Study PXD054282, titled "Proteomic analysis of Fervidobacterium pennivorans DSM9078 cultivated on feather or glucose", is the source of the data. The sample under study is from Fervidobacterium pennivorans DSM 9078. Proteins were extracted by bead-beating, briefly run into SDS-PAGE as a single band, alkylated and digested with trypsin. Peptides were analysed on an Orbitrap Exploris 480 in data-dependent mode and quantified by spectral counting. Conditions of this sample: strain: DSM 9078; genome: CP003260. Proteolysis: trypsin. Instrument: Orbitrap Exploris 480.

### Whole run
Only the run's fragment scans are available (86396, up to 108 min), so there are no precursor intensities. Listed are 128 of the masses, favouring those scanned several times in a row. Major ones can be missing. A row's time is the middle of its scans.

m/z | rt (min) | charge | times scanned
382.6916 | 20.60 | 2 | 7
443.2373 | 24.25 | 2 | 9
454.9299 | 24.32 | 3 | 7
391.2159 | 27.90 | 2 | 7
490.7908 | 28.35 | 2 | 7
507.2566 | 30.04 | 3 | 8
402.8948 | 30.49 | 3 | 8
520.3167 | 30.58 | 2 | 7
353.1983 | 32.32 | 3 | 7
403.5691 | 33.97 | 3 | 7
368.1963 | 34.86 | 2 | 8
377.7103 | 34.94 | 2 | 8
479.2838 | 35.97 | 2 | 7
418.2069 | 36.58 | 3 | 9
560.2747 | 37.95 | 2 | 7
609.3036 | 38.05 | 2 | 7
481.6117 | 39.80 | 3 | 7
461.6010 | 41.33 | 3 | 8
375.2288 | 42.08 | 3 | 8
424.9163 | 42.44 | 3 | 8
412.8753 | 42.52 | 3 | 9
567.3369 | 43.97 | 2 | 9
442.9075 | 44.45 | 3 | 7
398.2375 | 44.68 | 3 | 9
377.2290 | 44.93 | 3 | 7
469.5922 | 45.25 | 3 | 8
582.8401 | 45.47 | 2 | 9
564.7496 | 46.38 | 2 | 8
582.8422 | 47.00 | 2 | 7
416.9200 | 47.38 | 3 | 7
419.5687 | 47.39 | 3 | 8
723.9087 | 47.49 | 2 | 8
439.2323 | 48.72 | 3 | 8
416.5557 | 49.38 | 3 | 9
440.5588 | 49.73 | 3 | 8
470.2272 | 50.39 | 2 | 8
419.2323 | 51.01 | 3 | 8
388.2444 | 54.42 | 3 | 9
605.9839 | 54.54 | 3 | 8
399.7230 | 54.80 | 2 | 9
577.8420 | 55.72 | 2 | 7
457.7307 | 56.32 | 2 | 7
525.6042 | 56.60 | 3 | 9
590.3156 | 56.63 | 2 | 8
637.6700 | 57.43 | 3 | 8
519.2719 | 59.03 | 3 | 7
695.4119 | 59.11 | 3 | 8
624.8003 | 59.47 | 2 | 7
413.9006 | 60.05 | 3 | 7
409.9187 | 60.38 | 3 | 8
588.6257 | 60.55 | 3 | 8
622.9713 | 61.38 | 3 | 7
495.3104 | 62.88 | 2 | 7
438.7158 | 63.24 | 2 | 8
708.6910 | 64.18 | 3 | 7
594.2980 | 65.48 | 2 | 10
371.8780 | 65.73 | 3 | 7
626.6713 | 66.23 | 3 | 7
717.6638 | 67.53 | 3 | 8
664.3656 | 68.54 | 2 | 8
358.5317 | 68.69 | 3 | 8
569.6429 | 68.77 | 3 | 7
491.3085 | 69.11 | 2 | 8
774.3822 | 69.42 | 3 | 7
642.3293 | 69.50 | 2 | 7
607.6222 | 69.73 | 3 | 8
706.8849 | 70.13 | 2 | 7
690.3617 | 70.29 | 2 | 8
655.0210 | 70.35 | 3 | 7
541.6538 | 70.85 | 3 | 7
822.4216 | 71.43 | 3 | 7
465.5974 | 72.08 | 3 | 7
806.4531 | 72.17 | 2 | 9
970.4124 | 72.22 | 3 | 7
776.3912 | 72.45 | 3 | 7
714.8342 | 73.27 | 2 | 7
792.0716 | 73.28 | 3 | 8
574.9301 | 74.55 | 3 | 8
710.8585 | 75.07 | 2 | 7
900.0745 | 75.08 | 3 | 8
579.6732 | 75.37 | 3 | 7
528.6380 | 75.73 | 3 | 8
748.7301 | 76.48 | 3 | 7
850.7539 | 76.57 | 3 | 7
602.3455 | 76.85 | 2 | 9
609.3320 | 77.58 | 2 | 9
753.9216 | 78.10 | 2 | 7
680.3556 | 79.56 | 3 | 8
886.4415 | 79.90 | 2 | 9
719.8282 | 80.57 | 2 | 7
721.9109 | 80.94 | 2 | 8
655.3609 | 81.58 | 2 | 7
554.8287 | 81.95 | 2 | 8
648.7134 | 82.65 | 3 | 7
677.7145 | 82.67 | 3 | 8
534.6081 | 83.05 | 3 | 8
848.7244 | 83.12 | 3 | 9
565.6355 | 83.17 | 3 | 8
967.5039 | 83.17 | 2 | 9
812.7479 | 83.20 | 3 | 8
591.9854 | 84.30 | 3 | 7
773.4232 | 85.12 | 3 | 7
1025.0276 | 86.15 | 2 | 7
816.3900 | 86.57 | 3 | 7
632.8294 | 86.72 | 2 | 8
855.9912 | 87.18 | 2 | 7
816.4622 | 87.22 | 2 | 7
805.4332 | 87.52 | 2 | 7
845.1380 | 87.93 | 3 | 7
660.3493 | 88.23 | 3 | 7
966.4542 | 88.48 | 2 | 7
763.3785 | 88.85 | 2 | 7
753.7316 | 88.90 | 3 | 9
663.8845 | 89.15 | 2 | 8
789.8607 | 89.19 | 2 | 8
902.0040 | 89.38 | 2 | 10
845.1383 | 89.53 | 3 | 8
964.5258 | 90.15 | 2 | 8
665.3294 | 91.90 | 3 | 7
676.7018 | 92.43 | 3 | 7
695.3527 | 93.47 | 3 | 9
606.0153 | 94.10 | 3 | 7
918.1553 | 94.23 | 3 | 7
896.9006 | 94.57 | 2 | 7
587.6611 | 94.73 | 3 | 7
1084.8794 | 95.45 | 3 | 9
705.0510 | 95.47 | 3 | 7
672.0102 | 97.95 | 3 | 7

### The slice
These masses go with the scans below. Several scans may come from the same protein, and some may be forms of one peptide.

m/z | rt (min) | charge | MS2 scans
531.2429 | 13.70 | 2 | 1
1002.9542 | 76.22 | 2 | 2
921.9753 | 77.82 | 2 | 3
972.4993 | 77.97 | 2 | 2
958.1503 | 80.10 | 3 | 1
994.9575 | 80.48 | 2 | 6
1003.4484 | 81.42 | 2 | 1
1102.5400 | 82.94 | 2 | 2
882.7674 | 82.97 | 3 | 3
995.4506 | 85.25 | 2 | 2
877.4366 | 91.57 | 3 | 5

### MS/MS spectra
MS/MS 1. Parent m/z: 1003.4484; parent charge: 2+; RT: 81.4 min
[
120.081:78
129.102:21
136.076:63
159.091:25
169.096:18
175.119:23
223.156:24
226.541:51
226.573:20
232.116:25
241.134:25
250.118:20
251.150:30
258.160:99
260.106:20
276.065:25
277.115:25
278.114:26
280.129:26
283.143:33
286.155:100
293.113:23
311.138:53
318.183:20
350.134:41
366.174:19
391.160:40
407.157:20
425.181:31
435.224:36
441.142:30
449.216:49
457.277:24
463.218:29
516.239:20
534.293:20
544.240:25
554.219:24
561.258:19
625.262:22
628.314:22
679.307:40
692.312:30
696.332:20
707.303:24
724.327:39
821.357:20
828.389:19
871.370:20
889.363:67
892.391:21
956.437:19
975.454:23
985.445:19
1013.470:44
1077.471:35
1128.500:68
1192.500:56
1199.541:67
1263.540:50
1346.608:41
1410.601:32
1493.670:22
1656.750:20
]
Peptide call: WVYFFAN(deam)GQAEGNAQM(ox)R - 98%
Peak annotations:
[
120.081:78 "immonium F"
129.102:21 "none"
136.076:63 "immonium Y"
159.091:25 "immonium W"
169.096:18 "none"
175.119:23 "y1"
223.156:24 "none"
226.541:51 "none"
226.573:20 "none"
232.116:25 "none"
241.134:25 "none"
250.118:20 "none"
251.150:30 "none"
258.160:99 "a2"
260.106:20 "none"
276.065:25 "none"
277.115:25 "none"
278.114:26 "none"
280.129:26 "none"
283.143:33 "none"
286.155:100 "b2"
293.113:23 "none"
311.138:53 "none"
318.183:20 "none"
350.134:41 "none"
366.174:19 "none"
391.160:40 "internal-FAN(deam)G"
407.157:20 "none"
425.181:31 "none"
435.224:36 "none"
441.142:30 "none"
449.216:49 "b3"
457.277:24 "none"
463.218:29 "none"
516.239:20 "none"
534.293:20 "none"
544.240:25 "none"
554.219:24 "none"
561.258:19 "none"
625.262:22 "none"
628.314:22 "y6-64"
679.307:40 "none"
692.312:30 "y6"
696.332:20 "none"
707.303:24 "none"
724.327:39 "none"
821.357:20 "y7"
828.389:19 "y8-64"
871.370:20 "none"
889.363:67 "none"
892.391:21 "y8"
956.437:19 "none"
975.454:23 "none"
985.445:19 "none"
1013.470:44 "y10-64"
1077.471:35 "y10"
1128.500:68 "y11-64"
1192.500:56 "y11"
1199.541:67 "y12-64"
1263.540:50 "y12"
1346.608:41 "y13-64"
1410.601:32 "y13"
1493.670:22 "y14-64"
1656.750:20 "none"
]

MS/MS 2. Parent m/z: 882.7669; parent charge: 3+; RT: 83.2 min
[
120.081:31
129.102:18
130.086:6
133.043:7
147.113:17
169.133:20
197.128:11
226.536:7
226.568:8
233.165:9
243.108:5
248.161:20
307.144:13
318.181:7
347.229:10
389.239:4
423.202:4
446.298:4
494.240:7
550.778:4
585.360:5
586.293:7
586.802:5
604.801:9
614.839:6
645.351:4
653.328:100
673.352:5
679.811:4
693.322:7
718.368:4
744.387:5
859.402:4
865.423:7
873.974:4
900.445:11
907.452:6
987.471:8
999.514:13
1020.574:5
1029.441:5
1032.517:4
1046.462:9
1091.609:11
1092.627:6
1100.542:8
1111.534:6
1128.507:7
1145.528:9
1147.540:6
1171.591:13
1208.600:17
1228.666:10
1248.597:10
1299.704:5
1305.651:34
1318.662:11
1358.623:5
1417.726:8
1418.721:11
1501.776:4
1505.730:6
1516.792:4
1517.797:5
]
Peptide call: GANLAEM(ox)TNAGVPVPPGFTISAEVC(cam)K - 90%
Peak annotations:
[
120.081:31 "immonium F"
129.102:18 "y1-18"
130.086:6 "y1-17"
133.043:7 "immonium C(cam)"
147.113:17 "y1"
169.133:20 "internal-VP-28"
197.128:11 "internal-VP"
226.536:7 "none"
226.568:8 "none"
233.165:9 "none"
243.108:5 "b3"
248.161:20 "none"
307.144:13 "y2"
318.181:7 "none"
347.229:10 "none"
389.239:4 "none"
423.202:4 "none"
446.298:4 "none"
494.240:7 "none"
550.778:4 "none"
585.360:5 "none"
586.293:7 "none"
586.802:5 "none"
604.801:9 "y11^2"
614.839:6 "none"
645.351:4 "none"
653.328:100 "y12^2"
673.352:5 "none"
679.811:4 "none"
693.322:7 "y6"
718.368:4 "none"
744.387:5 "none"
859.402:4 "none"
865.423:7 "none"
873.974:4 "none"
900.445:11 "none"
907.452:6 "y8"
987.471:8 "none"
999.514:13 "none"
1020.574:5 "none"
1029.441:5 "b11-17"
1032.517:4 "none"
1046.462:9 "b11"
1091.609:11 "none"
1092.627:6 "none"
1100.542:8 "none"
1111.534:6 "y10"
1128.507:7 "b12-17"
1145.528:9 "b12"
1147.540:6 "none"
1171.591:13 "none"
1208.600:17 "y11"
1228.666:10 "none"
1248.597:10 "none"
1299.704:5 "none"
1305.651:34 "y12"
1318.662:11 "none"
1358.623:5 "none"
1417.726:8 "none"
1418.721:11 "none"
1501.776:4 "y14"
1505.730:6 "none"
1516.792:4 "none"
1517.797:5 "none"
]

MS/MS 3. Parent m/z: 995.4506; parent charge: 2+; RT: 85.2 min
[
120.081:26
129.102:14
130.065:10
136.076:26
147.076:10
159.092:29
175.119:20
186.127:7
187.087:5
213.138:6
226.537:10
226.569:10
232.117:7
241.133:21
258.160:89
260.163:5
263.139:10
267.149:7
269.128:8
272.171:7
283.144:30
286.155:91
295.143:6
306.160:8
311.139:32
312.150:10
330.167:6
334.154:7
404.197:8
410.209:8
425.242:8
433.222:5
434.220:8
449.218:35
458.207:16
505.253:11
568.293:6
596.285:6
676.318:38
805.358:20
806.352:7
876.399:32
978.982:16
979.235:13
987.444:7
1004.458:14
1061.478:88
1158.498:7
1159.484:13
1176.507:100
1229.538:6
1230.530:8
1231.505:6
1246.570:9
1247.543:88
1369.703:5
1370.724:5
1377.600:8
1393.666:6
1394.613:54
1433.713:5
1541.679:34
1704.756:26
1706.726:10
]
Compared with scan 1, this peptide measures about 16.00 Da lighter. The peaks in common include scan 1's b2, b3 and y1. Shifted by that mass: scan 1's y6 to 676.318, y7 to 805.358, y8 to 876.399, y10 to 1061.478, y11 to 1176.507.
Peptide call: WVYFFAN(deam)GQAEGNAQMR - 99%
Peak annotations:
[
120.081:26 "immonium F"
129.102:14 "none"
130.065:10 "none"
136.076:26 "immonium Y"
147.076:10 "none"
159.092:29 "immonium W"
175.119:20 "y1"
186.127:7 "none"
187.087:5 "none"
213.138:6 "none"
226.537:10 "none"
226.569:10 "none"
232.117:7 "none"
241.133:21 "none"
258.160:89 "a2"
260.163:5 "none"
263.139:10 "internal-VY"
267.149:7 "internal-FF-28"
269.128:8 "none"
272.171:7 "none"
283.144:30 "internal-YF-28"
286.155:91 "b2"
295.143:6 "internal-FF"
306.160:8 "y2"
311.139:32 "internal-YF"
312.150:10 "none"
330.167:6 "none"
334.154:7 "none"
404.197:8 "none"
410.209:8 "internal-VYF"
425.242:8 "none"
433.222:5 "none"
434.220:8 "y3"
449.218:35 "b3"
458.207:16 "internal-YFF"
505.253:11 "y4"
568.293:6 "a4"
596.285:6 "b4"
676.318:38 "y6"
805.358:20 "y7"
806.352:7 "none"
876.399:32 "y8"
978.982:16 "none"
979.235:13 "none"
987.444:7 "none"
1004.458:14 "y9"
1061.478:88 "y10"
1158.498:7 "y11-18"
1159.484:13 "y11-17"
1176.507:100 "y11"
1229.538:6 "y12-18"
1230.530:8 "none"
1231.505:6 "none"
1246.570:9 "none"
1247.543:88 "y12"
1369.703:5 "none"
1370.724:5 "none"
1377.600:8 "none"
1393.666:6 "none"
1394.613:54 "y13"
1433.713:5 "none"
1541.679:34 "y14"
1704.756:26 "y15"
1706.726:10 "none"
]

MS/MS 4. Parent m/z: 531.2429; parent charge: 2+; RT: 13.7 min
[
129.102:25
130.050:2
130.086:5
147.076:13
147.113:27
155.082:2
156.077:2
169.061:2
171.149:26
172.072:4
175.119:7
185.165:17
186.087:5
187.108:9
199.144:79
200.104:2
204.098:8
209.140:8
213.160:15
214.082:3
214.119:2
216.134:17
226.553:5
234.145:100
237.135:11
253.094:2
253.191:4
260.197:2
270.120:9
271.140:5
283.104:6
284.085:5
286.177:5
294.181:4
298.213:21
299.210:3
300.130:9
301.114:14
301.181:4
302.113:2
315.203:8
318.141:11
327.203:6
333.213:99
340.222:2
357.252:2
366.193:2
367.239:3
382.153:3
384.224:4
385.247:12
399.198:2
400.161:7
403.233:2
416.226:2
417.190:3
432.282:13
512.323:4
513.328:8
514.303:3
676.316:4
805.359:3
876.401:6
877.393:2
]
Compared with scan 3, this peptide measures about 928.42 Da lighter. Shared peaks include scan 3's y1, y6, y7 and y8.
Peptide call: GQAEGNAQMR - 50%
Peak annotations:
[
129.102:25 "none"
130.050:2 "none"
130.086:5 "none"
147.076:13 "none"
147.113:27 "none"
155.082:2 "none"
156.077:2 "none"
169.061:2 "b2-17"
171.149:26 "none"
172.072:4 "none"
175.119:7 "y1"
185.165:17 "none"
186.087:5 "b2"
187.108:9 "none"
199.144:79 "none"
200.104:2 "none"
204.098:8 "none"
209.140:8 "none"
213.160:15 "none"
214.082:3 "none"
214.119:2 "none"
216.134:17 "none"
226.553:5 "none"
234.145:100 "none"
237.135:11 "none"
253.094:2 "none"
253.191:4 "none"
260.197:2 "none"
270.120:9 "none"
271.140:5 "none"
283.104:6 "none"
284.085:5 "none"
286.177:5 "none"
294.181:4 "none"
298.213:21 "none"
299.210:3 "none"
300.130:9 "none"
301.114:14 "none"
301.181:4 "none"
302.113:2 "none"
315.203:8 "none"
318.141:11 "none"
327.203:6 "none"
333.213:99 "none"
340.222:2 "none"
357.252:2 "none"
366.193:2 "none"
367.239:3 "none"
382.153:3 "none"
384.224:4 "none"
385.247:12 "none"
399.198:2 "none"
400.161:7 "none"
403.233:2 "none"
416.226:2 "none"
417.190:3 "y3-17"
432.282:13 "none"
512.323:4 "none"
513.328:8 "none"
514.303:3 "none"
676.316:4 "y6"
805.359:3 "y7"
876.401:6 "y8"
877.393:2 "none"
]

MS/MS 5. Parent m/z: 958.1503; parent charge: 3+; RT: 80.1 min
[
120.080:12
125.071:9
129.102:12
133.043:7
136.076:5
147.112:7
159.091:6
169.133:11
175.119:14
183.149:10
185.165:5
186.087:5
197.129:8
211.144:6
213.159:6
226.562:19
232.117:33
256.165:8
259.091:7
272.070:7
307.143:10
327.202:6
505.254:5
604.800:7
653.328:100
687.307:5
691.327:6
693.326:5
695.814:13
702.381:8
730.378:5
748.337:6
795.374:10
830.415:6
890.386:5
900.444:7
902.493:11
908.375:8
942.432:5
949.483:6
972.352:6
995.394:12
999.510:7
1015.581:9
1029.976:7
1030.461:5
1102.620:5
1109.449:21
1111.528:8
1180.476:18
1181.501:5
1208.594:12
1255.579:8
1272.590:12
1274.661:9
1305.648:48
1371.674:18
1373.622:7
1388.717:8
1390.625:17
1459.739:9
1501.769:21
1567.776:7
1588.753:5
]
Compared with scan 2, the neutral mass is about 226.15 Da heavier. Recurring here: that scan's y2, y6, y10, y11, y11^2, y12, y12^2 and y14. Moved by the same mass: scan 2's b11 to 1272.590 (b14 here), b12 to 1371.674 (b15 here).
Peptide call: GGKGANLAEMTNAGVPVPPGFTISAEVC(cam)K - 90%
Peak annotations:
[
120.080:12 "immonium F"
125.071:9 "none"
129.102:12 "y1-18"
133.043:7 "immonium C(cam)"
136.076:5 "none"
147.112:7 "y1"
159.091:6 "none"
169.133:11 "none"
175.119:14 "none"
183.149:10 "none"
185.165:5 "none"
186.087:5 "none"
197.129:8 "none"
211.144:6 "none"
213.159:6 "none"
226.562:19 "none"
232.117:33 "none"
256.165:8 "none"
259.091:7 "none"
272.070:7 "none"
307.143:10 "y2"
327.202:6 "none"
505.254:5 "none"
604.800:7 "y11^2"
653.328:100 "y12^2"
687.307:5 "none"
691.327:6 "none"
693.326:5 "y6"
695.814:13 "none"
702.381:8 "none"
730.378:5 "none"
748.337:6 "none"
795.374:10 "none"
830.415:6 "none"
890.386:5 "none"
900.444:7 "none"
902.493:11 "none"
908.375:8 "none"
942.432:5 "none"
949.483:6 "none"
972.352:6 "none"
995.394:12 "none"
999.510:7 "none"
1015.581:9 "none"
1029.976:7 "none"
1030.461:5 "none"
1102.620:5 "none"
1109.449:21 "none"
1111.528:8 "y10"
1180.476:18 "none"
1181.501:5 "none"
1208.594:12 "y11"
1255.579:8 "b14-17"
1272.590:12 "b14"
1274.661:9 "b27-18^2"
1305.648:48 "y12"
1371.674:18 "b15"
1373.622:7 "none"
1388.717:8 "none"
1390.625:17 "none"
1459.739:9 "none"
1501.769:21 "y14"
1567.776:7 "b17"
1588.753:5 "none"
]

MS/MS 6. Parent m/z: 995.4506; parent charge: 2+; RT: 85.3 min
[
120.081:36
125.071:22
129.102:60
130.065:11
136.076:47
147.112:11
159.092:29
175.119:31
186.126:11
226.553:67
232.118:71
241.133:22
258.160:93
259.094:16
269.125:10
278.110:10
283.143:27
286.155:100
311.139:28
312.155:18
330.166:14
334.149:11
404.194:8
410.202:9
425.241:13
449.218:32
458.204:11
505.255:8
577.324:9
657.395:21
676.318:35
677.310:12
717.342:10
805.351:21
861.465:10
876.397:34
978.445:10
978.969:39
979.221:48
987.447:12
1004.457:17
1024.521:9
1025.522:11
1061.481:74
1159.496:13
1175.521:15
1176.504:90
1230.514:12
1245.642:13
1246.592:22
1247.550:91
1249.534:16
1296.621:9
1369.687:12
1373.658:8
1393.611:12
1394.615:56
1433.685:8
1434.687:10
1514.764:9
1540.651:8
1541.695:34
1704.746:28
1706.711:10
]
Same precursor as scan 3 and at about the same time. The peaks in common include that scan's y8, y9, y10, y11, y12, y13, y14 and y15.
Peptide call: WVYFFAN(deam)GQAEGNAQMR - 98%
Peak annotations:
[
120.081:36 "immonium F"
125.071:22 "none"
129.102:60 "none"
130.065:11 "none"
136.076:47 "immonium Y"
147.112:11 "none"
159.092:29 "immonium W"
175.119:31 "y1"
186.126:11 "none"
226.553:67 "none"
232.118:71 "none"
241.133:22 "none"
258.160:93 "a2"
259.094:16 "none"
269.125:10 "none"
278.110:10 "none"
283.143:27 "internal-YF-28"
286.155:100 "b2"
311.139:28 "internal-YF"
312.155:18 "none"
330.166:14 "none"
334.149:11 "none"
404.194:8 "none"
410.202:9 "none"
425.241:13 "none"
449.218:32 "b3"
458.204:11 "internal-YFF"
505.255:8 "y4"
577.324:9 "none"
657.395:21 "none"
676.318:35 "y6"
677.310:12 "none"
717.342:10 "none"
805.351:21 "none"
861.465:10 "none"
876.397:34 "y8"
978.445:10 "none"
978.969:39 "none"
979.221:48 "none"
987.447:12 "none"
1004.457:17 "y9"
1024.521:9 "none"
1025.522:11 "none"
1061.481:74 "y10"
1159.496:13 "none"
1175.521:15 "none"
1176.504:90 "y11"
1230.514:12 "y12-17"
1245.642:13 "none"
1246.592:22 "none"
1247.550:91 "y12"
1249.534:16 "none"
1296.621:9 "none"
1369.687:12 "none"
1373.658:8 "none"
1393.611:12 "none"
1394.615:56 "y13"
1433.685:8 "none"
1434.687:10 "none"
1514.764:9 "none"
1540.651:8 "none"
1541.695:34 "y14"
1704.746:28 "y15"
1706.711:10 "none"
]

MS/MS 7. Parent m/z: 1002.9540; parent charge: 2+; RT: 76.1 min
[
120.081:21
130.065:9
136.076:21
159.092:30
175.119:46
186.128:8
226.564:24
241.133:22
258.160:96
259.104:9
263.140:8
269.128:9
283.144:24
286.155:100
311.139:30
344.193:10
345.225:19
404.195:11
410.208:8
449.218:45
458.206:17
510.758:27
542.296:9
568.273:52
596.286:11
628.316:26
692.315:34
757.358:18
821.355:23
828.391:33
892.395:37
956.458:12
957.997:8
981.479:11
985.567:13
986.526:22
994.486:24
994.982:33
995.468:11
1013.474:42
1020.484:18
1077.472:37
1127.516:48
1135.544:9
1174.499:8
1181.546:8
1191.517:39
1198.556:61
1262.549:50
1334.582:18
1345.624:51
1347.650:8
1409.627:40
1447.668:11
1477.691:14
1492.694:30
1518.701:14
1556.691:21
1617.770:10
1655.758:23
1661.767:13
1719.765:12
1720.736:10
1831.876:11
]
Against scan 1, this peptide measures about 0.99 Da lighter. The peaks in common include that scan's b2, b3, y1, y6, y7, y8 and y10. Moved by the same mass: that scan's y11 to 1191.517, y12 to 1262.549, y13 to 1409.627.
Peptide call: WVYFFANGQAEGNAQM(ox)R - 99%
Peak annotations:
[
120.081:21 "immonium F"
130.065:9 "none"
136.076:21 "immonium Y"
159.092:30 "immonium W"
175.119:46 "y1"
186.128:8 "none"
226.564:24 "none"
241.133:22 "none"
258.160:96 "a2"
259.104:9 "none"
263.140:8 "internal-VY"
269.128:9 "none"
283.144:24 "internal-YF-28"
286.155:100 "b2"
311.139:30 "internal-YF"
344.193:10 "none"
345.225:19 "none"
404.195:11 "none"
410.208:8 "internal-VYF"
449.218:45 "b3"
458.206:17 "internal-YFF"
510.758:27 "none"
542.296:9 "none"
568.273:52 "none"
596.286:11 "b4"
628.316:26 "y6-64"
692.315:34 "y6"
757.358:18 "y7-64"
821.355:23 "y7"
828.391:33 "y8-64"
892.395:37 "y8"
956.458:12 "y9-64"
957.997:8 "none"
981.479:11 "none"
985.567:13 "none"
986.526:22 "none"
994.486:24 "none"
994.982:33 "none"
995.468:11 "none"
1013.474:42 "y10-64"
1020.484:18 "none"
1077.472:37 "y10"
1127.516:48 "y11-64"
1135.544:9 "none"
1174.499:8 "y11-17"
1181.546:8 "none"
1191.517:39 "y11"
1198.556:61 "y12-64"
1262.549:50 "y12"
1334.582:18 "none"
1345.624:51 "y13-64"
1347.650:8 "none"
1409.627:40 "y13"
1447.668:11 "none"
1477.691:14 "none"
1492.694:30 "y14-64"
1518.701:14 "none"
1556.691:21 "y14"
1617.770:10 "none"
1655.758:23 "y15-64"
1661.767:13 "none"
1719.765:12 "y15"
1720.736:10 "none"
1831.876:11 "none"
]

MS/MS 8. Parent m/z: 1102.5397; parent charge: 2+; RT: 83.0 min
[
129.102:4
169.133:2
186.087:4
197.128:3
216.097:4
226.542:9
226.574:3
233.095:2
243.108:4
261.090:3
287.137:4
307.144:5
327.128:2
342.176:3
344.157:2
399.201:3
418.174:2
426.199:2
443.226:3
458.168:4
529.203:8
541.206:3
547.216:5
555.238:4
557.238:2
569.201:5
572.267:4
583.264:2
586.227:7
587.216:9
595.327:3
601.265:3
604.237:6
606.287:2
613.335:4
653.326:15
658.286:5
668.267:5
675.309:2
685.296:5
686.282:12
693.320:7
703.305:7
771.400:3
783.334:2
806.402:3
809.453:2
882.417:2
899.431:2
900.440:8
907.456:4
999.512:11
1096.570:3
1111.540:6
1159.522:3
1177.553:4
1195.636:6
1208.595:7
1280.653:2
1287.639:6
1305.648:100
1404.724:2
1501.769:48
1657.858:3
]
Relative to scan 5, the neutral mass is about 668.36 Da lighter. Shared peaks include scan 5's y2, y6, y10, y11, y12, y12^2 and y14. Shifted by that mass: scan 5's b14 to 604.237 (b6 here), b15 to 703.305 (b7 here), b17 to 899.431 (b9 here).
Peptide call: EMTNAGVPVPPGFTISAEVC(cam)K - 99%
Peak annotations:
[
129.102:4 "y1-18"
169.133:2 "internal-VP-28"
186.087:4 "internal-NA"
197.128:3 "internal-VP"
216.097:4 "internal-TN"
226.542:9 "none"
226.574:3 "none"
233.095:2 "a2"
243.108:4 "internal-NAG"
261.090:3 "b2"
287.137:4 "internal-TNA"
307.144:5 "y2"
327.128:2 "none"
342.176:3 "internal-NAGV"
344.157:2 "internal-TNAG"
399.201:3 "internal-PPGF"
418.174:2 "internal-MTNA"
426.199:2 "none"
443.226:3 "none"
458.168:4 "b4-18"
529.203:8 "b5-18"
541.206:3 "none"
547.216:5 "b5"
555.238:4 "none"
557.238:2 "none"
569.201:5 "none"
572.267:4 "none"
583.264:2 "none"
586.227:7 "b6-18"
587.216:9 "b6-17"
595.327:3 "none"
601.265:3 "none"
604.237:6 "b6"
606.287:2 "y5"
613.335:4 "internal-PPGFTI"
653.326:15 "y12^2"
658.286:5 "none"
668.267:5 "none"
675.309:2 "y6-18"
685.296:5 "b7-18"
686.282:12 "b7-17"
693.320:7 "y6"
703.305:7 "b7"
771.400:3 "none"
783.334:2 "b8-17"
806.402:3 "y7"
809.453:2 "none"
882.417:2 "none"
899.431:2 "b9"
900.440:8 "none"
907.456:4 "y8"
999.512:11 "none"
1096.570:3 "none"
1111.540:6 "y10"
1159.522:3 "none"
1177.553:4 "none"
1195.636:6 "none"
1208.595:7 "y11"
1280.653:2 "none"
1287.639:6 "y12-18"
1305.648:100 "y12"
1404.724:2 "y13"
1501.769:48 "y14"
1657.858:3 "y16"
]

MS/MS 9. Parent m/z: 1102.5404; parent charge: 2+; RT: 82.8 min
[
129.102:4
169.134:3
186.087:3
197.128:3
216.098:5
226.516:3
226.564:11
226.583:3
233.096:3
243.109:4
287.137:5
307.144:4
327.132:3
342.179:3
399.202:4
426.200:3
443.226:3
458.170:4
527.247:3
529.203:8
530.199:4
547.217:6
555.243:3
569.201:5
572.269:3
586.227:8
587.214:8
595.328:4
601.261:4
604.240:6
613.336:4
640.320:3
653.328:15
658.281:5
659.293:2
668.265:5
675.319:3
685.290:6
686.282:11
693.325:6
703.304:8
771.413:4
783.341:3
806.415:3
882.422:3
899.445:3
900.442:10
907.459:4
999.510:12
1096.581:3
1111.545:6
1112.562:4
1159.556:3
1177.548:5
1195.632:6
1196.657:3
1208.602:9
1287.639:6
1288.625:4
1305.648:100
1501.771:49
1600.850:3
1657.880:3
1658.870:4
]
Same precursor as scan 8 and at about the same time. The peaks in common include that scan's y7, y8, y10, y11, y12, y12^2, y14 and y16.
Peptide call: EMTNAGVPVPPGFTISAEVC(cam)K - 99%
Peak annotations:
[
129.102:4 "y1-18"
169.134:3 "internal-VP-28"
186.087:3 "internal-NA"
197.128:3 "internal-VP"
216.098:5 "internal-TN"
226.516:3 "none"
226.564:11 "none"
226.583:3 "none"
233.096:3 "a2"
243.109:4 "internal-NAG"
287.137:5 "internal-TNA"
307.144:4 "y2"
327.132:3 "none"
342.179:3 "internal-NAGV"
399.202:4 "internal-PPGF"
426.200:3 "none"
443.226:3 "none"
458.170:4 "b4-18"
527.247:3 "none"
529.203:8 "b5-18"
530.199:4 "b5-17"
547.217:6 "b5"
555.243:3 "none"
569.201:5 "none"
572.269:3 "none"
586.227:8 "b6-18"
587.214:8 "b6-17"
595.328:4 "internal-PVPPGF"
601.261:4 "none"
604.240:6 "b6"
613.336:4 "internal-PPGFTI"
640.320:3 "none"
653.328:15 "y12^2"
658.281:5 "none"
659.293:2 "none"
668.265:5 "none"
675.319:3 "y6-18"
685.290:6 "b7-18"
686.282:11 "b7-17"
693.325:6 "y6"
703.304:8 "b7"
771.413:4 "none"
783.341:3 "b8-17"
806.415:3 "y7"
882.422:3 "none"
899.445:3 "b9"
900.442:10 "none"
907.459:4 "y8"
999.510:12 "none"
1096.581:3 "none"
1111.545:6 "y10"
1112.562:4 "none"
1159.556:3 "none"
1177.548:5 "none"
1195.632:6 "none"
1196.657:3 "none"
1208.602:9 "y11"
1287.639:6 "y12-18"
1288.625:4 "y12-17"
1305.648:100 "y12"
1501.771:49 "y14"
1600.850:3 "y15"
1657.880:3 "y16"
1658.870:4 "y16 M+1"
]

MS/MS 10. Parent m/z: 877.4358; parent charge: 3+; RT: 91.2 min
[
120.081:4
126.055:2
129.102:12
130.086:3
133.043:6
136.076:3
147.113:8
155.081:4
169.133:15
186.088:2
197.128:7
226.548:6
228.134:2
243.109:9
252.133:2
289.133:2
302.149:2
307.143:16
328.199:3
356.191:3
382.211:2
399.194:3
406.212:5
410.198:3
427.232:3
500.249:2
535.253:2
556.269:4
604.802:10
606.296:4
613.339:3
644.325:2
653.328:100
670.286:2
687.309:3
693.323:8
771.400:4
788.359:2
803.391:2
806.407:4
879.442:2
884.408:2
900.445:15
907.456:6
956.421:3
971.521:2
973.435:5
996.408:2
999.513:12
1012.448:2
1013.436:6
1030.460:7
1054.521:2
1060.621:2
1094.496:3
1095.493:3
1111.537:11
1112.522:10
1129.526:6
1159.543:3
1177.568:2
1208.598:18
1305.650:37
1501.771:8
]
Against scan 2, the neutral mass is about 15.99 Da lighter. Recurring here: that scan's y6, y8, y10, y11, y11^2, y12, y12^2 and y14. Shifted by that mass: scan 2's b11 to 1030.460, b12 to 1129.526.
Peptide call: GANLAEMTNAGVPVPPGFTISAEVC(cam)K - 99%
Peak annotations:
[
120.081:4 "immonium F"
126.055:2 "none"
129.102:12 "y1-18"
130.086:3 "y1-17"
133.043:6 "immonium C(cam)"
136.076:3 "none"
147.113:8 "y1"
155.081:4 "internal-PG"
169.133:15 "internal-VP-28"
186.088:2 "internal-AN"
197.128:7 "internal-VP"
226.548:6 "none"
228.134:2 "internal-NL"
243.109:9 "b3"
252.133:2 "internal-PPG"
289.133:2 "y2-18"
302.149:2 "internal-PGF"
307.143:16 "y2"
328.199:3 "a4"
356.191:3 "b4"
382.211:2 "none"
399.194:3 "none"
406.212:5 "y3"
410.198:3 "none"
427.232:3 "b5"
500.249:2 "internal-PPGFT"
535.253:2 "y4"
556.269:4 "b6"
604.802:10 "y11^2"
606.296:4 "y5"
613.339:3 "none"
644.325:2 "y12-18^2"
653.328:100 "y12^2"
670.286:2 "b7-17"
687.309:3 "b7"
693.323:8 "y6"
771.400:4 "none"
788.359:2 "b8"
803.391:2 "none"
806.407:4 "y7"
879.442:2 "none"
884.408:2 "none"
900.445:15 "none"
907.456:6 "y8"
956.421:3 "b10-17"
971.521:2 "none"
973.435:5 "b10"
996.408:2 "none"
999.513:12 "none"
1012.448:2 "b11-18"
1013.436:6 "b11-17"
1030.460:7 "b11"
1054.521:2 "y9"
1060.621:2 "none"
1094.496:3 "none"
1095.493:3 "none"
1111.537:11 "y10"
1112.522:10 "none"
1129.526:6 "b12"
1159.543:3 "none"
1177.568:2 "none"
1208.598:18 "y11"
1305.650:37 "y12"
1501.771:8 "y14"
]

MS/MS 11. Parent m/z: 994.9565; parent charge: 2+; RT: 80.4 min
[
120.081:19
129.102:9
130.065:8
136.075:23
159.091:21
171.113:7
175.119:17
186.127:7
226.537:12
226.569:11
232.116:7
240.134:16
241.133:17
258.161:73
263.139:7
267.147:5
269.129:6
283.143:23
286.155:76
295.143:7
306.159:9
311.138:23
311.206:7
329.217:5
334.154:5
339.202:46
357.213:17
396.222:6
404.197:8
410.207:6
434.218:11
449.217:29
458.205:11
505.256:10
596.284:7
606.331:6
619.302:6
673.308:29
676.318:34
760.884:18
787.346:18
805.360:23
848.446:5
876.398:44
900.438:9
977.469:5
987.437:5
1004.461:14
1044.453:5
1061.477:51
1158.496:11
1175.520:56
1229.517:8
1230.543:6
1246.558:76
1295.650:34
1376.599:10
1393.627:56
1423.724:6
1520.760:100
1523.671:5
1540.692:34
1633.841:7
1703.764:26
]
Relative to scan 3, the neutral mass is about 0.99 Da lighter. Shared peaks include that scan's y2, y3, y4, y6, y7, y8, y9 and y10. Shifted by that mass: that scan's y11 to 1175.520, y12 to 1246.558, y13 to 1393.627, y14 to 1540.692, y15 to 1703.764.
Peptide call: WVYFFANGQAEGNAQMR - 99%
Peak annotations:
[
120.081:19 "immonium F"
129.102:9 "none"
130.065:8 "none"
136.075:23 "immonium Y"
159.091:21 "immonium W"
171.113:7 "none"
175.119:17 "y1"
186.127:7 "none"
226.537:12 "none"
226.569:11 "none"
232.116:7 "none"
240.134:16 "none"
241.133:17 "none"
258.161:73 "a2"
263.139:7 "internal-VY"
267.147:5 "internal-FF-28"
269.129:6 "none"
283.143:23 "internal-YF-28"
286.155:76 "b2"
295.143:7 "internal-FF"
306.159:9 "y2"
311.138:23 "internal-YF"
311.206:7 "none"
329.217:5 "none"
334.154:5 "none"
339.202:46 "none"
357.213:17 "none"
396.222:6 "none"
404.197:8 "none"
410.207:6 "internal-VYF"
434.218:11 "y3"
449.217:29 "b3"
458.205:11 "internal-YFF"
505.256:10 "y4"
596.284:7 "b4"
606.331:6 "none"
619.302:6 "y5"
673.308:29 "none"
676.318:34 "y6"
760.884:18 "none"
787.346:18 "y7-18"
805.360:23 "y7"
848.446:5 "none"
876.398:44 "y8"
900.438:9 "none"
977.469:5 "none"
987.437:5 "y9-17"
1004.461:14 "y9"
1044.453:5 "y10-17"
1061.477:51 "y10"
1158.496:11 "y11-17"
1175.520:56 "y11"
1229.517:8 "none"
1230.543:6 "none"
1246.558:76 "y12"
1295.650:34 "none"
1376.599:10 "y13-17"
1393.627:56 "y13"
1423.724:6 "none"
1520.760:100 "none"
1523.671:5 "y14-17"
1540.692:34 "y14"
1633.841:7 "none"
1703.764:26 "y15"
]
Another precursor seems to contribute: GISVIPGAPANLINPPSGC(cam)R [z=2] - b2 at 171.113, b4 at 357.213, y6 at 673.308, y8 at 900.438, y12 at 1295.650, y15 at 1520.760, y16 at 1633.841

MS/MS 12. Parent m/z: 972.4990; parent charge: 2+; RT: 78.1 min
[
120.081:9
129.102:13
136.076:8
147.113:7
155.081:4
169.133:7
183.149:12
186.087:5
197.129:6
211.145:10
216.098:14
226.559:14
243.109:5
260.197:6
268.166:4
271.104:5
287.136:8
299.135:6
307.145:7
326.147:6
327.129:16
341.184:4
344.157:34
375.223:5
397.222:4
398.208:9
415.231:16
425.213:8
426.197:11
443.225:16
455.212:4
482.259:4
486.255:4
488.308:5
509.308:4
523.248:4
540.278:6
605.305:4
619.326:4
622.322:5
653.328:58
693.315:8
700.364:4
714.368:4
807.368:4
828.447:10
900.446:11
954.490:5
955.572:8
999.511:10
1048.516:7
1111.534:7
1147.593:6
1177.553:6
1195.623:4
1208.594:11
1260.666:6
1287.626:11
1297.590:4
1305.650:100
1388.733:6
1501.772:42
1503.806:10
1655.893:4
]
Against scan 8, the neutral mass is about 260.08 Da lighter. The peaks in common include that scan's y2, y11, y12, y12^2 and y14. Moved by the same mass: that scan's b5 to 287.136 (b3 here), b6 to 344.157 (b4 here), b7 to 443.225 (b5 here).
Peptide call: TNAGVPVPPGFTISAEVC(cam)K - 99%
Peak annotations:
[
120.081:9 "immonium F"
129.102:13 "y1-18"
136.076:8 "none"
147.113:7 "y1"
155.081:4 "internal-PG"
169.133:7 "internal-VP-28"
183.149:12 "none"
186.087:5 "internal-NA"
197.129:6 "internal-VP"
211.145:10 "none"
216.098:14 "b2"
226.559:14 "none"
243.109:5 "internal-NAG"
260.197:6 "none"
268.166:4 "none"
271.104:5 "none"
287.136:8 "b3"
299.135:6 "none"
307.145:7 "y2"
326.147:6 "b4-18"
327.129:16 "b4-17"
341.184:4 "none"
344.157:34 "b4"
375.223:5 "none"
397.222:4 "none"
398.208:9 "none"
415.231:16 "a5"
425.213:8 "b5-18"
426.197:11 "b5-17"
443.225:16 "b5"
455.212:4 "none"
482.259:4 "none"
486.255:4 "none"
488.308:5 "none"
509.308:4 "none"
523.248:4 "b6-17"
540.278:6 "b6"
605.305:4 "none"
619.326:4 "none"
622.322:5 "b7-17"
653.328:58 "y12^2"
693.315:8 "none"
700.364:4 "none"
714.368:4 "none"
807.368:4 "none"
828.447:10 "none"
900.446:11 "none"
954.490:5 "none"
955.572:8 "none"
999.511:10 "none"
1048.516:7 "none"
1111.534:7 "none"
1147.593:6 "none"
1177.553:6 "none"
1195.623:4 "none"
1208.594:11 "y11"
1260.666:6 "none"
1287.626:11 "none"
1297.590:4 "none"
1305.650:100 "y12"
1388.733:6 "none"
1501.772:42 "y14"
1503.806:10 "none"
1655.893:4 "none"
]

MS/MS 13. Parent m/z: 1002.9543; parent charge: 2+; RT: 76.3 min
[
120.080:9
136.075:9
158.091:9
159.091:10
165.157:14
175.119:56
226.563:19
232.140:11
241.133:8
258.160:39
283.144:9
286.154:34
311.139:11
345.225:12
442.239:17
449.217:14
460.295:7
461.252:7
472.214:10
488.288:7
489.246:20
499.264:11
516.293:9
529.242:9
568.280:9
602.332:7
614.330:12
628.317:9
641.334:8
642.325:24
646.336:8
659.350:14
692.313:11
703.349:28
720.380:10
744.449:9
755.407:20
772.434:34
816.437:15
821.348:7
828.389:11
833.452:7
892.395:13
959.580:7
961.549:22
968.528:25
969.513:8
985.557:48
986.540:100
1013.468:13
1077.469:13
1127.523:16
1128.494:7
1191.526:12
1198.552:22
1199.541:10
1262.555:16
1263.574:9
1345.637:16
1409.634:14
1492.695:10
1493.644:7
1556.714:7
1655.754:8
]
The same precursor as scan 7 and at about the same time. Recurring here: scan 7's y6, y7, y8, y10, y11, y12, y13 and y14.
Peptide call: WVYFFANGQAEGNAQM(ox)R - 99%
Peak annotations:
[
120.080:9 "immonium F"
136.075:9 "immonium Y"
158.091:9 "y1-17"
159.091:10 "immonium W"
165.157:14 "none"
175.119:56 "y1"
226.563:19 "none"
232.140:11 "none"
241.133:8 "none"
258.160:39 "a2"
283.144:9 "none"
286.154:34 "b2"
311.139:11 "none"
345.225:12 "none"
442.239:17 "none"
449.217:14 "b3"
460.295:7 "none"
461.252:7 "none"
472.214:10 "none"
488.288:7 "none"
489.246:20 "none"
499.264:11 "none"
516.293:9 "none"
529.242:9 "internal-YFFA"
568.280:9 "none"
602.332:7 "none"
614.330:12 "none"
628.317:9 "y6-64"
641.334:8 "none"
642.325:24 "none"
646.336:8 "none"
659.350:14 "none"
692.313:11 "y6"
703.349:28 "none"
720.380:10 "none"
744.449:9 "none"
755.407:20 "none"
772.434:34 "none"
816.437:15 "none"
821.348:7 "y7"
828.389:11 "y8-64"
833.452:7 "none"
892.395:13 "y8"
959.580:7 "none"
961.549:22 "none"
968.528:25 "none"
969.513:8 "none"
985.557:48 "none"
986.540:100 "none"
1013.468:13 "y10-64"
1077.469:13 "y10"
1127.523:16 "y11-64"
1128.494:7 "none"
1191.526:12 "y11"
1198.552:22 "y12-64"
1199.541:10 "none"
1262.555:16 "y12"
1263.574:9 "none"
1345.637:16 "none"
1409.634:14 "y13"
1492.695:10 "y14-64"
1493.644:7 "none"
1556.714:7 "y14"
1655.754:8 "y15-64"
]

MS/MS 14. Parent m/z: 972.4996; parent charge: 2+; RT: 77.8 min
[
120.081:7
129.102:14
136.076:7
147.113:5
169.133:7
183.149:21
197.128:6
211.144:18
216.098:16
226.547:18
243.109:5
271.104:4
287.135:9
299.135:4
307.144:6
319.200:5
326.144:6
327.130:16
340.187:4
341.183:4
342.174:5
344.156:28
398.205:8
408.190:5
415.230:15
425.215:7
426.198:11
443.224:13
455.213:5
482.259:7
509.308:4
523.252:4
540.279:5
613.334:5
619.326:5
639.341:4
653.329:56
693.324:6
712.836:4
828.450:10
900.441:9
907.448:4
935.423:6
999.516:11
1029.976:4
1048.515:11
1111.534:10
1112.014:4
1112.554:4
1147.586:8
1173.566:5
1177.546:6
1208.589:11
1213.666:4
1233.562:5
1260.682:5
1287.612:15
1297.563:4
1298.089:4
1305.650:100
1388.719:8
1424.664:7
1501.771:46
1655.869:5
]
The same precursor as scan 12 and at about the same time. Recurring here: scan 12's b5, b6, y1, y2, y11, y12, y12^2 and y14.
Peptide call: TNAGVPVPPGFTISAEVC(cam)K - 99%
Peak annotations:
[
120.081:7 "immonium F"
129.102:14 "y1-18"
136.076:7 "none"
147.113:5 "y1"
169.133:7 "internal-VP-28"
183.149:21 "none"
197.128:6 "internal-VP"
211.144:18 "none"
216.098:16 "b2"
226.547:18 "none"
243.109:5 "internal-NAG"
271.104:4 "none"
287.135:9 "b3"
299.135:4 "none"
307.144:6 "y2"
319.200:5 "none"
326.144:6 "b4-18"
327.130:16 "b4-17"
340.187:4 "none"
341.183:4 "none"
342.174:5 "none"
344.156:28 "b4"
398.205:8 "none"
408.190:5 "none"
415.230:15 "a5"
425.215:7 "b5-18"
426.198:11 "b5-17"
443.224:13 "b5"
455.213:5 "none"
482.259:7 "none"
509.308:4 "none"
523.252:4 "b6-17"
540.279:5 "b6"
613.334:5 "internal-PPGFTI"
619.326:5 "none"
639.341:4 "b7"
653.329:56 "y12^2"
693.324:6 "y6"
712.836:4 "none"
828.450:10 "none"
900.441:9 "none"
907.448:4 "y8"
935.423:6 "none"
999.516:11 "none"
1029.976:4 "none"
1048.515:11 "none"
1111.534:10 "y10"
1112.014:4 "none"
1112.554:4 "none"
1147.586:8 "none"
1173.566:5 "none"
1177.546:6 "none"
1208.589:11 "y11"
1213.666:4 "none"
1233.562:5 "none"
1260.682:5 "none"
1287.612:15 "none"
1297.563:4 "none"
1298.089:4 "none"
1305.650:100 "y12"
1388.719:8 "none"
1424.664:7 "none"
1501.771:46 "y14"
1655.869:5 "none"
]

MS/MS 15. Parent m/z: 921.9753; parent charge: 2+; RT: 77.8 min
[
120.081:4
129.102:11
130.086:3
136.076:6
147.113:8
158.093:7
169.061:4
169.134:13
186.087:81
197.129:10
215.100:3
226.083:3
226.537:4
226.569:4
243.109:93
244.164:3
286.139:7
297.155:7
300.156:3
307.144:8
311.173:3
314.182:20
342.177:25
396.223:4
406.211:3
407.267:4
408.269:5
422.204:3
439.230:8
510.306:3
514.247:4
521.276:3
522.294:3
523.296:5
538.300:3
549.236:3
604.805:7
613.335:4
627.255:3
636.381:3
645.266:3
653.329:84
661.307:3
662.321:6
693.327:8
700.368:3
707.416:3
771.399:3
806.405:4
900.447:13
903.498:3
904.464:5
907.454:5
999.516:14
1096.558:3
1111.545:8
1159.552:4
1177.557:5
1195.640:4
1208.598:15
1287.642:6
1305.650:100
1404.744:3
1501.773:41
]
Compared with scan 12, the neutral mass is about 101.05 Da lighter. Shared peaks include that scan's y1, y2, y11, y12, y12^2 and y14. Shifted by that mass: that scan's b3 to 186.087 (b2 here), b4 to 243.109 (b3 here), b5 to 342.177 (b4 here), b6 to 439.230 (b5 here).
Peptide call: NAGVPVPPGFTISAEVC(cam)K - 99%
Peak annotations:
[
120.081:4 "immonium F"
129.102:11 "y1-18"
130.086:3 "y1-17"
136.076:6 "none"
147.113:8 "y1"
158.093:7 "a2"
169.061:4 "b2-17"
169.134:13 "internal-VP-28"
186.087:81 "b2"
197.129:10 "internal-VP"
215.100:3 "none"
226.083:3 "b3-17"
226.537:4 "none"
226.569:4 "none"
243.109:93 "b3"
244.164:3 "none"
286.139:7 "none"
297.155:7 "none"
300.156:3 "internal-AEV"
307.144:8 "y2"
311.173:3 "none"
314.182:20 "a4"
342.177:25 "b4"
396.223:4 "none"
406.211:3 "y3"
407.267:4 "none"
408.269:5 "none"
422.204:3 "b5-17"
439.230:8 "b5"
510.306:3 "a6"
514.247:4 "none"
521.276:3 "b6-17"
522.294:3 "none"
523.296:5 "none"
538.300:3 "b6"
549.236:3 "none"
604.805:7 "y11^2"
613.335:4 "internal-PPGFTI"
627.255:3 "none"
636.381:3 "none"
645.266:3 "none"
653.329:84 "y12^2"
661.307:3 "none"
662.321:6 "none"
693.327:8 "y6"
700.368:3 "none"
707.416:3 "none"
771.399:3 "none"
806.405:4 "y7"
900.447:13 "none"
903.498:3 "none"
904.464:5 "none"
907.454:5 "y8"
999.516:14 "none"
1096.558:3 "none"
1111.545:8 "y10"
1159.552:4 "none"
1177.557:5 "none"
1195.640:4 "none"
1208.598:15 "y11"
1287.642:6 "y12-18"
1305.650:100 "y12"
1404.744:3 "none"
1501.773:41 "y14"
]

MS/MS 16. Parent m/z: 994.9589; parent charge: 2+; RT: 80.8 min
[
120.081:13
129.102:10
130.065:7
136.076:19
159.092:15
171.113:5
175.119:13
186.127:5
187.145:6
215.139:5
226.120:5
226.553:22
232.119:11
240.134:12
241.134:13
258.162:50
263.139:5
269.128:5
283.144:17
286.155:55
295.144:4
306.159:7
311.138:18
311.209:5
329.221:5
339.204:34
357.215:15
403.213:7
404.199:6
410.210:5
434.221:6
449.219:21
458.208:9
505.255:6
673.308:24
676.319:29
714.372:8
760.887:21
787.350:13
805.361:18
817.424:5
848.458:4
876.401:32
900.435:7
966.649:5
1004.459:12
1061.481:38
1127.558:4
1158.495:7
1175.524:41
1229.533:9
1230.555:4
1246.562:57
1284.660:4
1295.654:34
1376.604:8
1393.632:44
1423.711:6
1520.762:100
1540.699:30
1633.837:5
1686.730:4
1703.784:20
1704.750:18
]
The same precursor as scan 11 and at about the same time. Shared peaks include scan 11's y7, y8, y9, y10, y11, y12, y13 and y14.
Peptide call: WVYFFANGQAEGNAQMR - 99%
Peak annotations:
[
120.081:13 "immonium F"
129.102:10 "none"
130.065:7 "none"
136.076:19 "immonium Y"
159.092:15 "immonium W"
171.113:5 "none"
175.119:13 "y1"
186.127:5 "none"
187.145:6 "none"
215.139:5 "none"
226.120:5 "none"
226.553:22 "none"
232.119:11 "none"
240.134:12 "none"
241.134:13 "none"
258.162:50 "a2"
263.139:5 "internal-VY"
269.128:5 "none"
283.144:17 "internal-YF-28"
286.155:55 "b2"
295.144:4 "internal-FF"
306.159:7 "y2"
311.138:18 "internal-YF"
311.209:5 "none"
329.221:5 "none"
339.204:34 "none"
357.215:15 "none"
403.213:7 "none"
404.199:6 "none"
410.210:5 "internal-VYF"
434.221:6 "y3"
449.219:21 "b3"
458.208:9 "internal-YFF"
505.255:6 "y4"
673.308:24 "none"
676.319:29 "y6"
714.372:8 "none"
760.887:21 "none"
787.350:13 "y7-18"
805.361:18 "y7"
817.424:5 "none"
848.458:4 "none"
876.401:32 "y8"
900.435:7 "none"
966.649:5 "none"
1004.459:12 "y9"
1061.481:38 "y10"
1127.558:4 "none"
1158.495:7 "y11-17"
1175.524:41 "y11"
1229.533:9 "y12-17"
1230.555:4 "none"
1246.562:57 "y12"
1284.660:4 "none"
1295.654:34 "none"
1376.604:8 "y13-17"
1393.632:44 "y13"
1423.711:6 "none"
1520.762:100 "none"
1540.699:30 "y14"
1633.837:5 "none"
1686.730:4 "y15-17"
1703.784:20 "none"
1704.750:18 "none"
]
Another precursor seems to contribute: GISVIPGAPANLINPPSGC(cam)R [z=2] - b2 at 171.113, b4 at 357.215, y6 at 673.308, y8 at 900.435, y10 at 1127.558, y12 at 1295.654, y14 at 1423.711, y15 at 1520.762

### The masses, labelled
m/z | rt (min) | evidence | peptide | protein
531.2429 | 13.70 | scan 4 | GQAEGNAQMR (uncertain) | Pyruvate, phosphate dikinase (H9UBV4), if the peptide is right
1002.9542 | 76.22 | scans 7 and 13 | WVYFFANGQAEGNAQM(ox)R | Pyruvate, phosphate dikinase (H9UBV4)
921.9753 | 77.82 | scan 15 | NAGVPVPPGFTISAEVC(cam)K | Pyruvate, phosphate dikinase (H9UBV4)
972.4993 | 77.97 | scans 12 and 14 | TNAGVPVPPGFTISAEVC(cam)K | Pyruvate, phosphate dikinase (H9UBV4)
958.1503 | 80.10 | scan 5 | GGKGANLAEMTNAGVPVPPGFTISAEVC(cam)K | Pyruvate, phosphate dikinase (H9UBV4)
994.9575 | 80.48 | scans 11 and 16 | WVYFFANGQAEGNAQMR | Pyruvate, phosphate dikinase (H9UBV4)
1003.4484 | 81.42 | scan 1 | WVYFFAN(deam)GQAEGNAQM(ox)R | Pyruvate, phosphate dikinase (H9UBV4)
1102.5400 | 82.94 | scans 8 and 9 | EMTNAGVPVPPGFTISAEVC(cam)K | Pyruvate, phosphate dikinase (H9UBV4)
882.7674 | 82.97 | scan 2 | GANLAEM(ox)TNAGVPVPPGFTISAEVC(cam)K | Pyruvate, phosphate dikinase (H9UBV4)
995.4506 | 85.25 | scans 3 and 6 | WVYFFAN(deam)GQAEGNAQMR | Pyruvate, phosphate dikinase (H9UBV4)
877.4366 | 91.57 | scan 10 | GANLAEMTNAGVPVPPGFTISAEVC(cam)K | Pyruvate, phosphate dikinase (H9UBV4)

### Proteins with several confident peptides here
- Scans 1, 2, 3, 5, 6, 7, 8, 9, 10, 11, 12, 13, 14, 15 and 16: 6 peptides of Pyruvate, phosphate dikinase (Ferpe_0884, H9UBV4). These scans cover residues 5-21 and 25-53 of its 881 residues. Scan 4 may belong here too.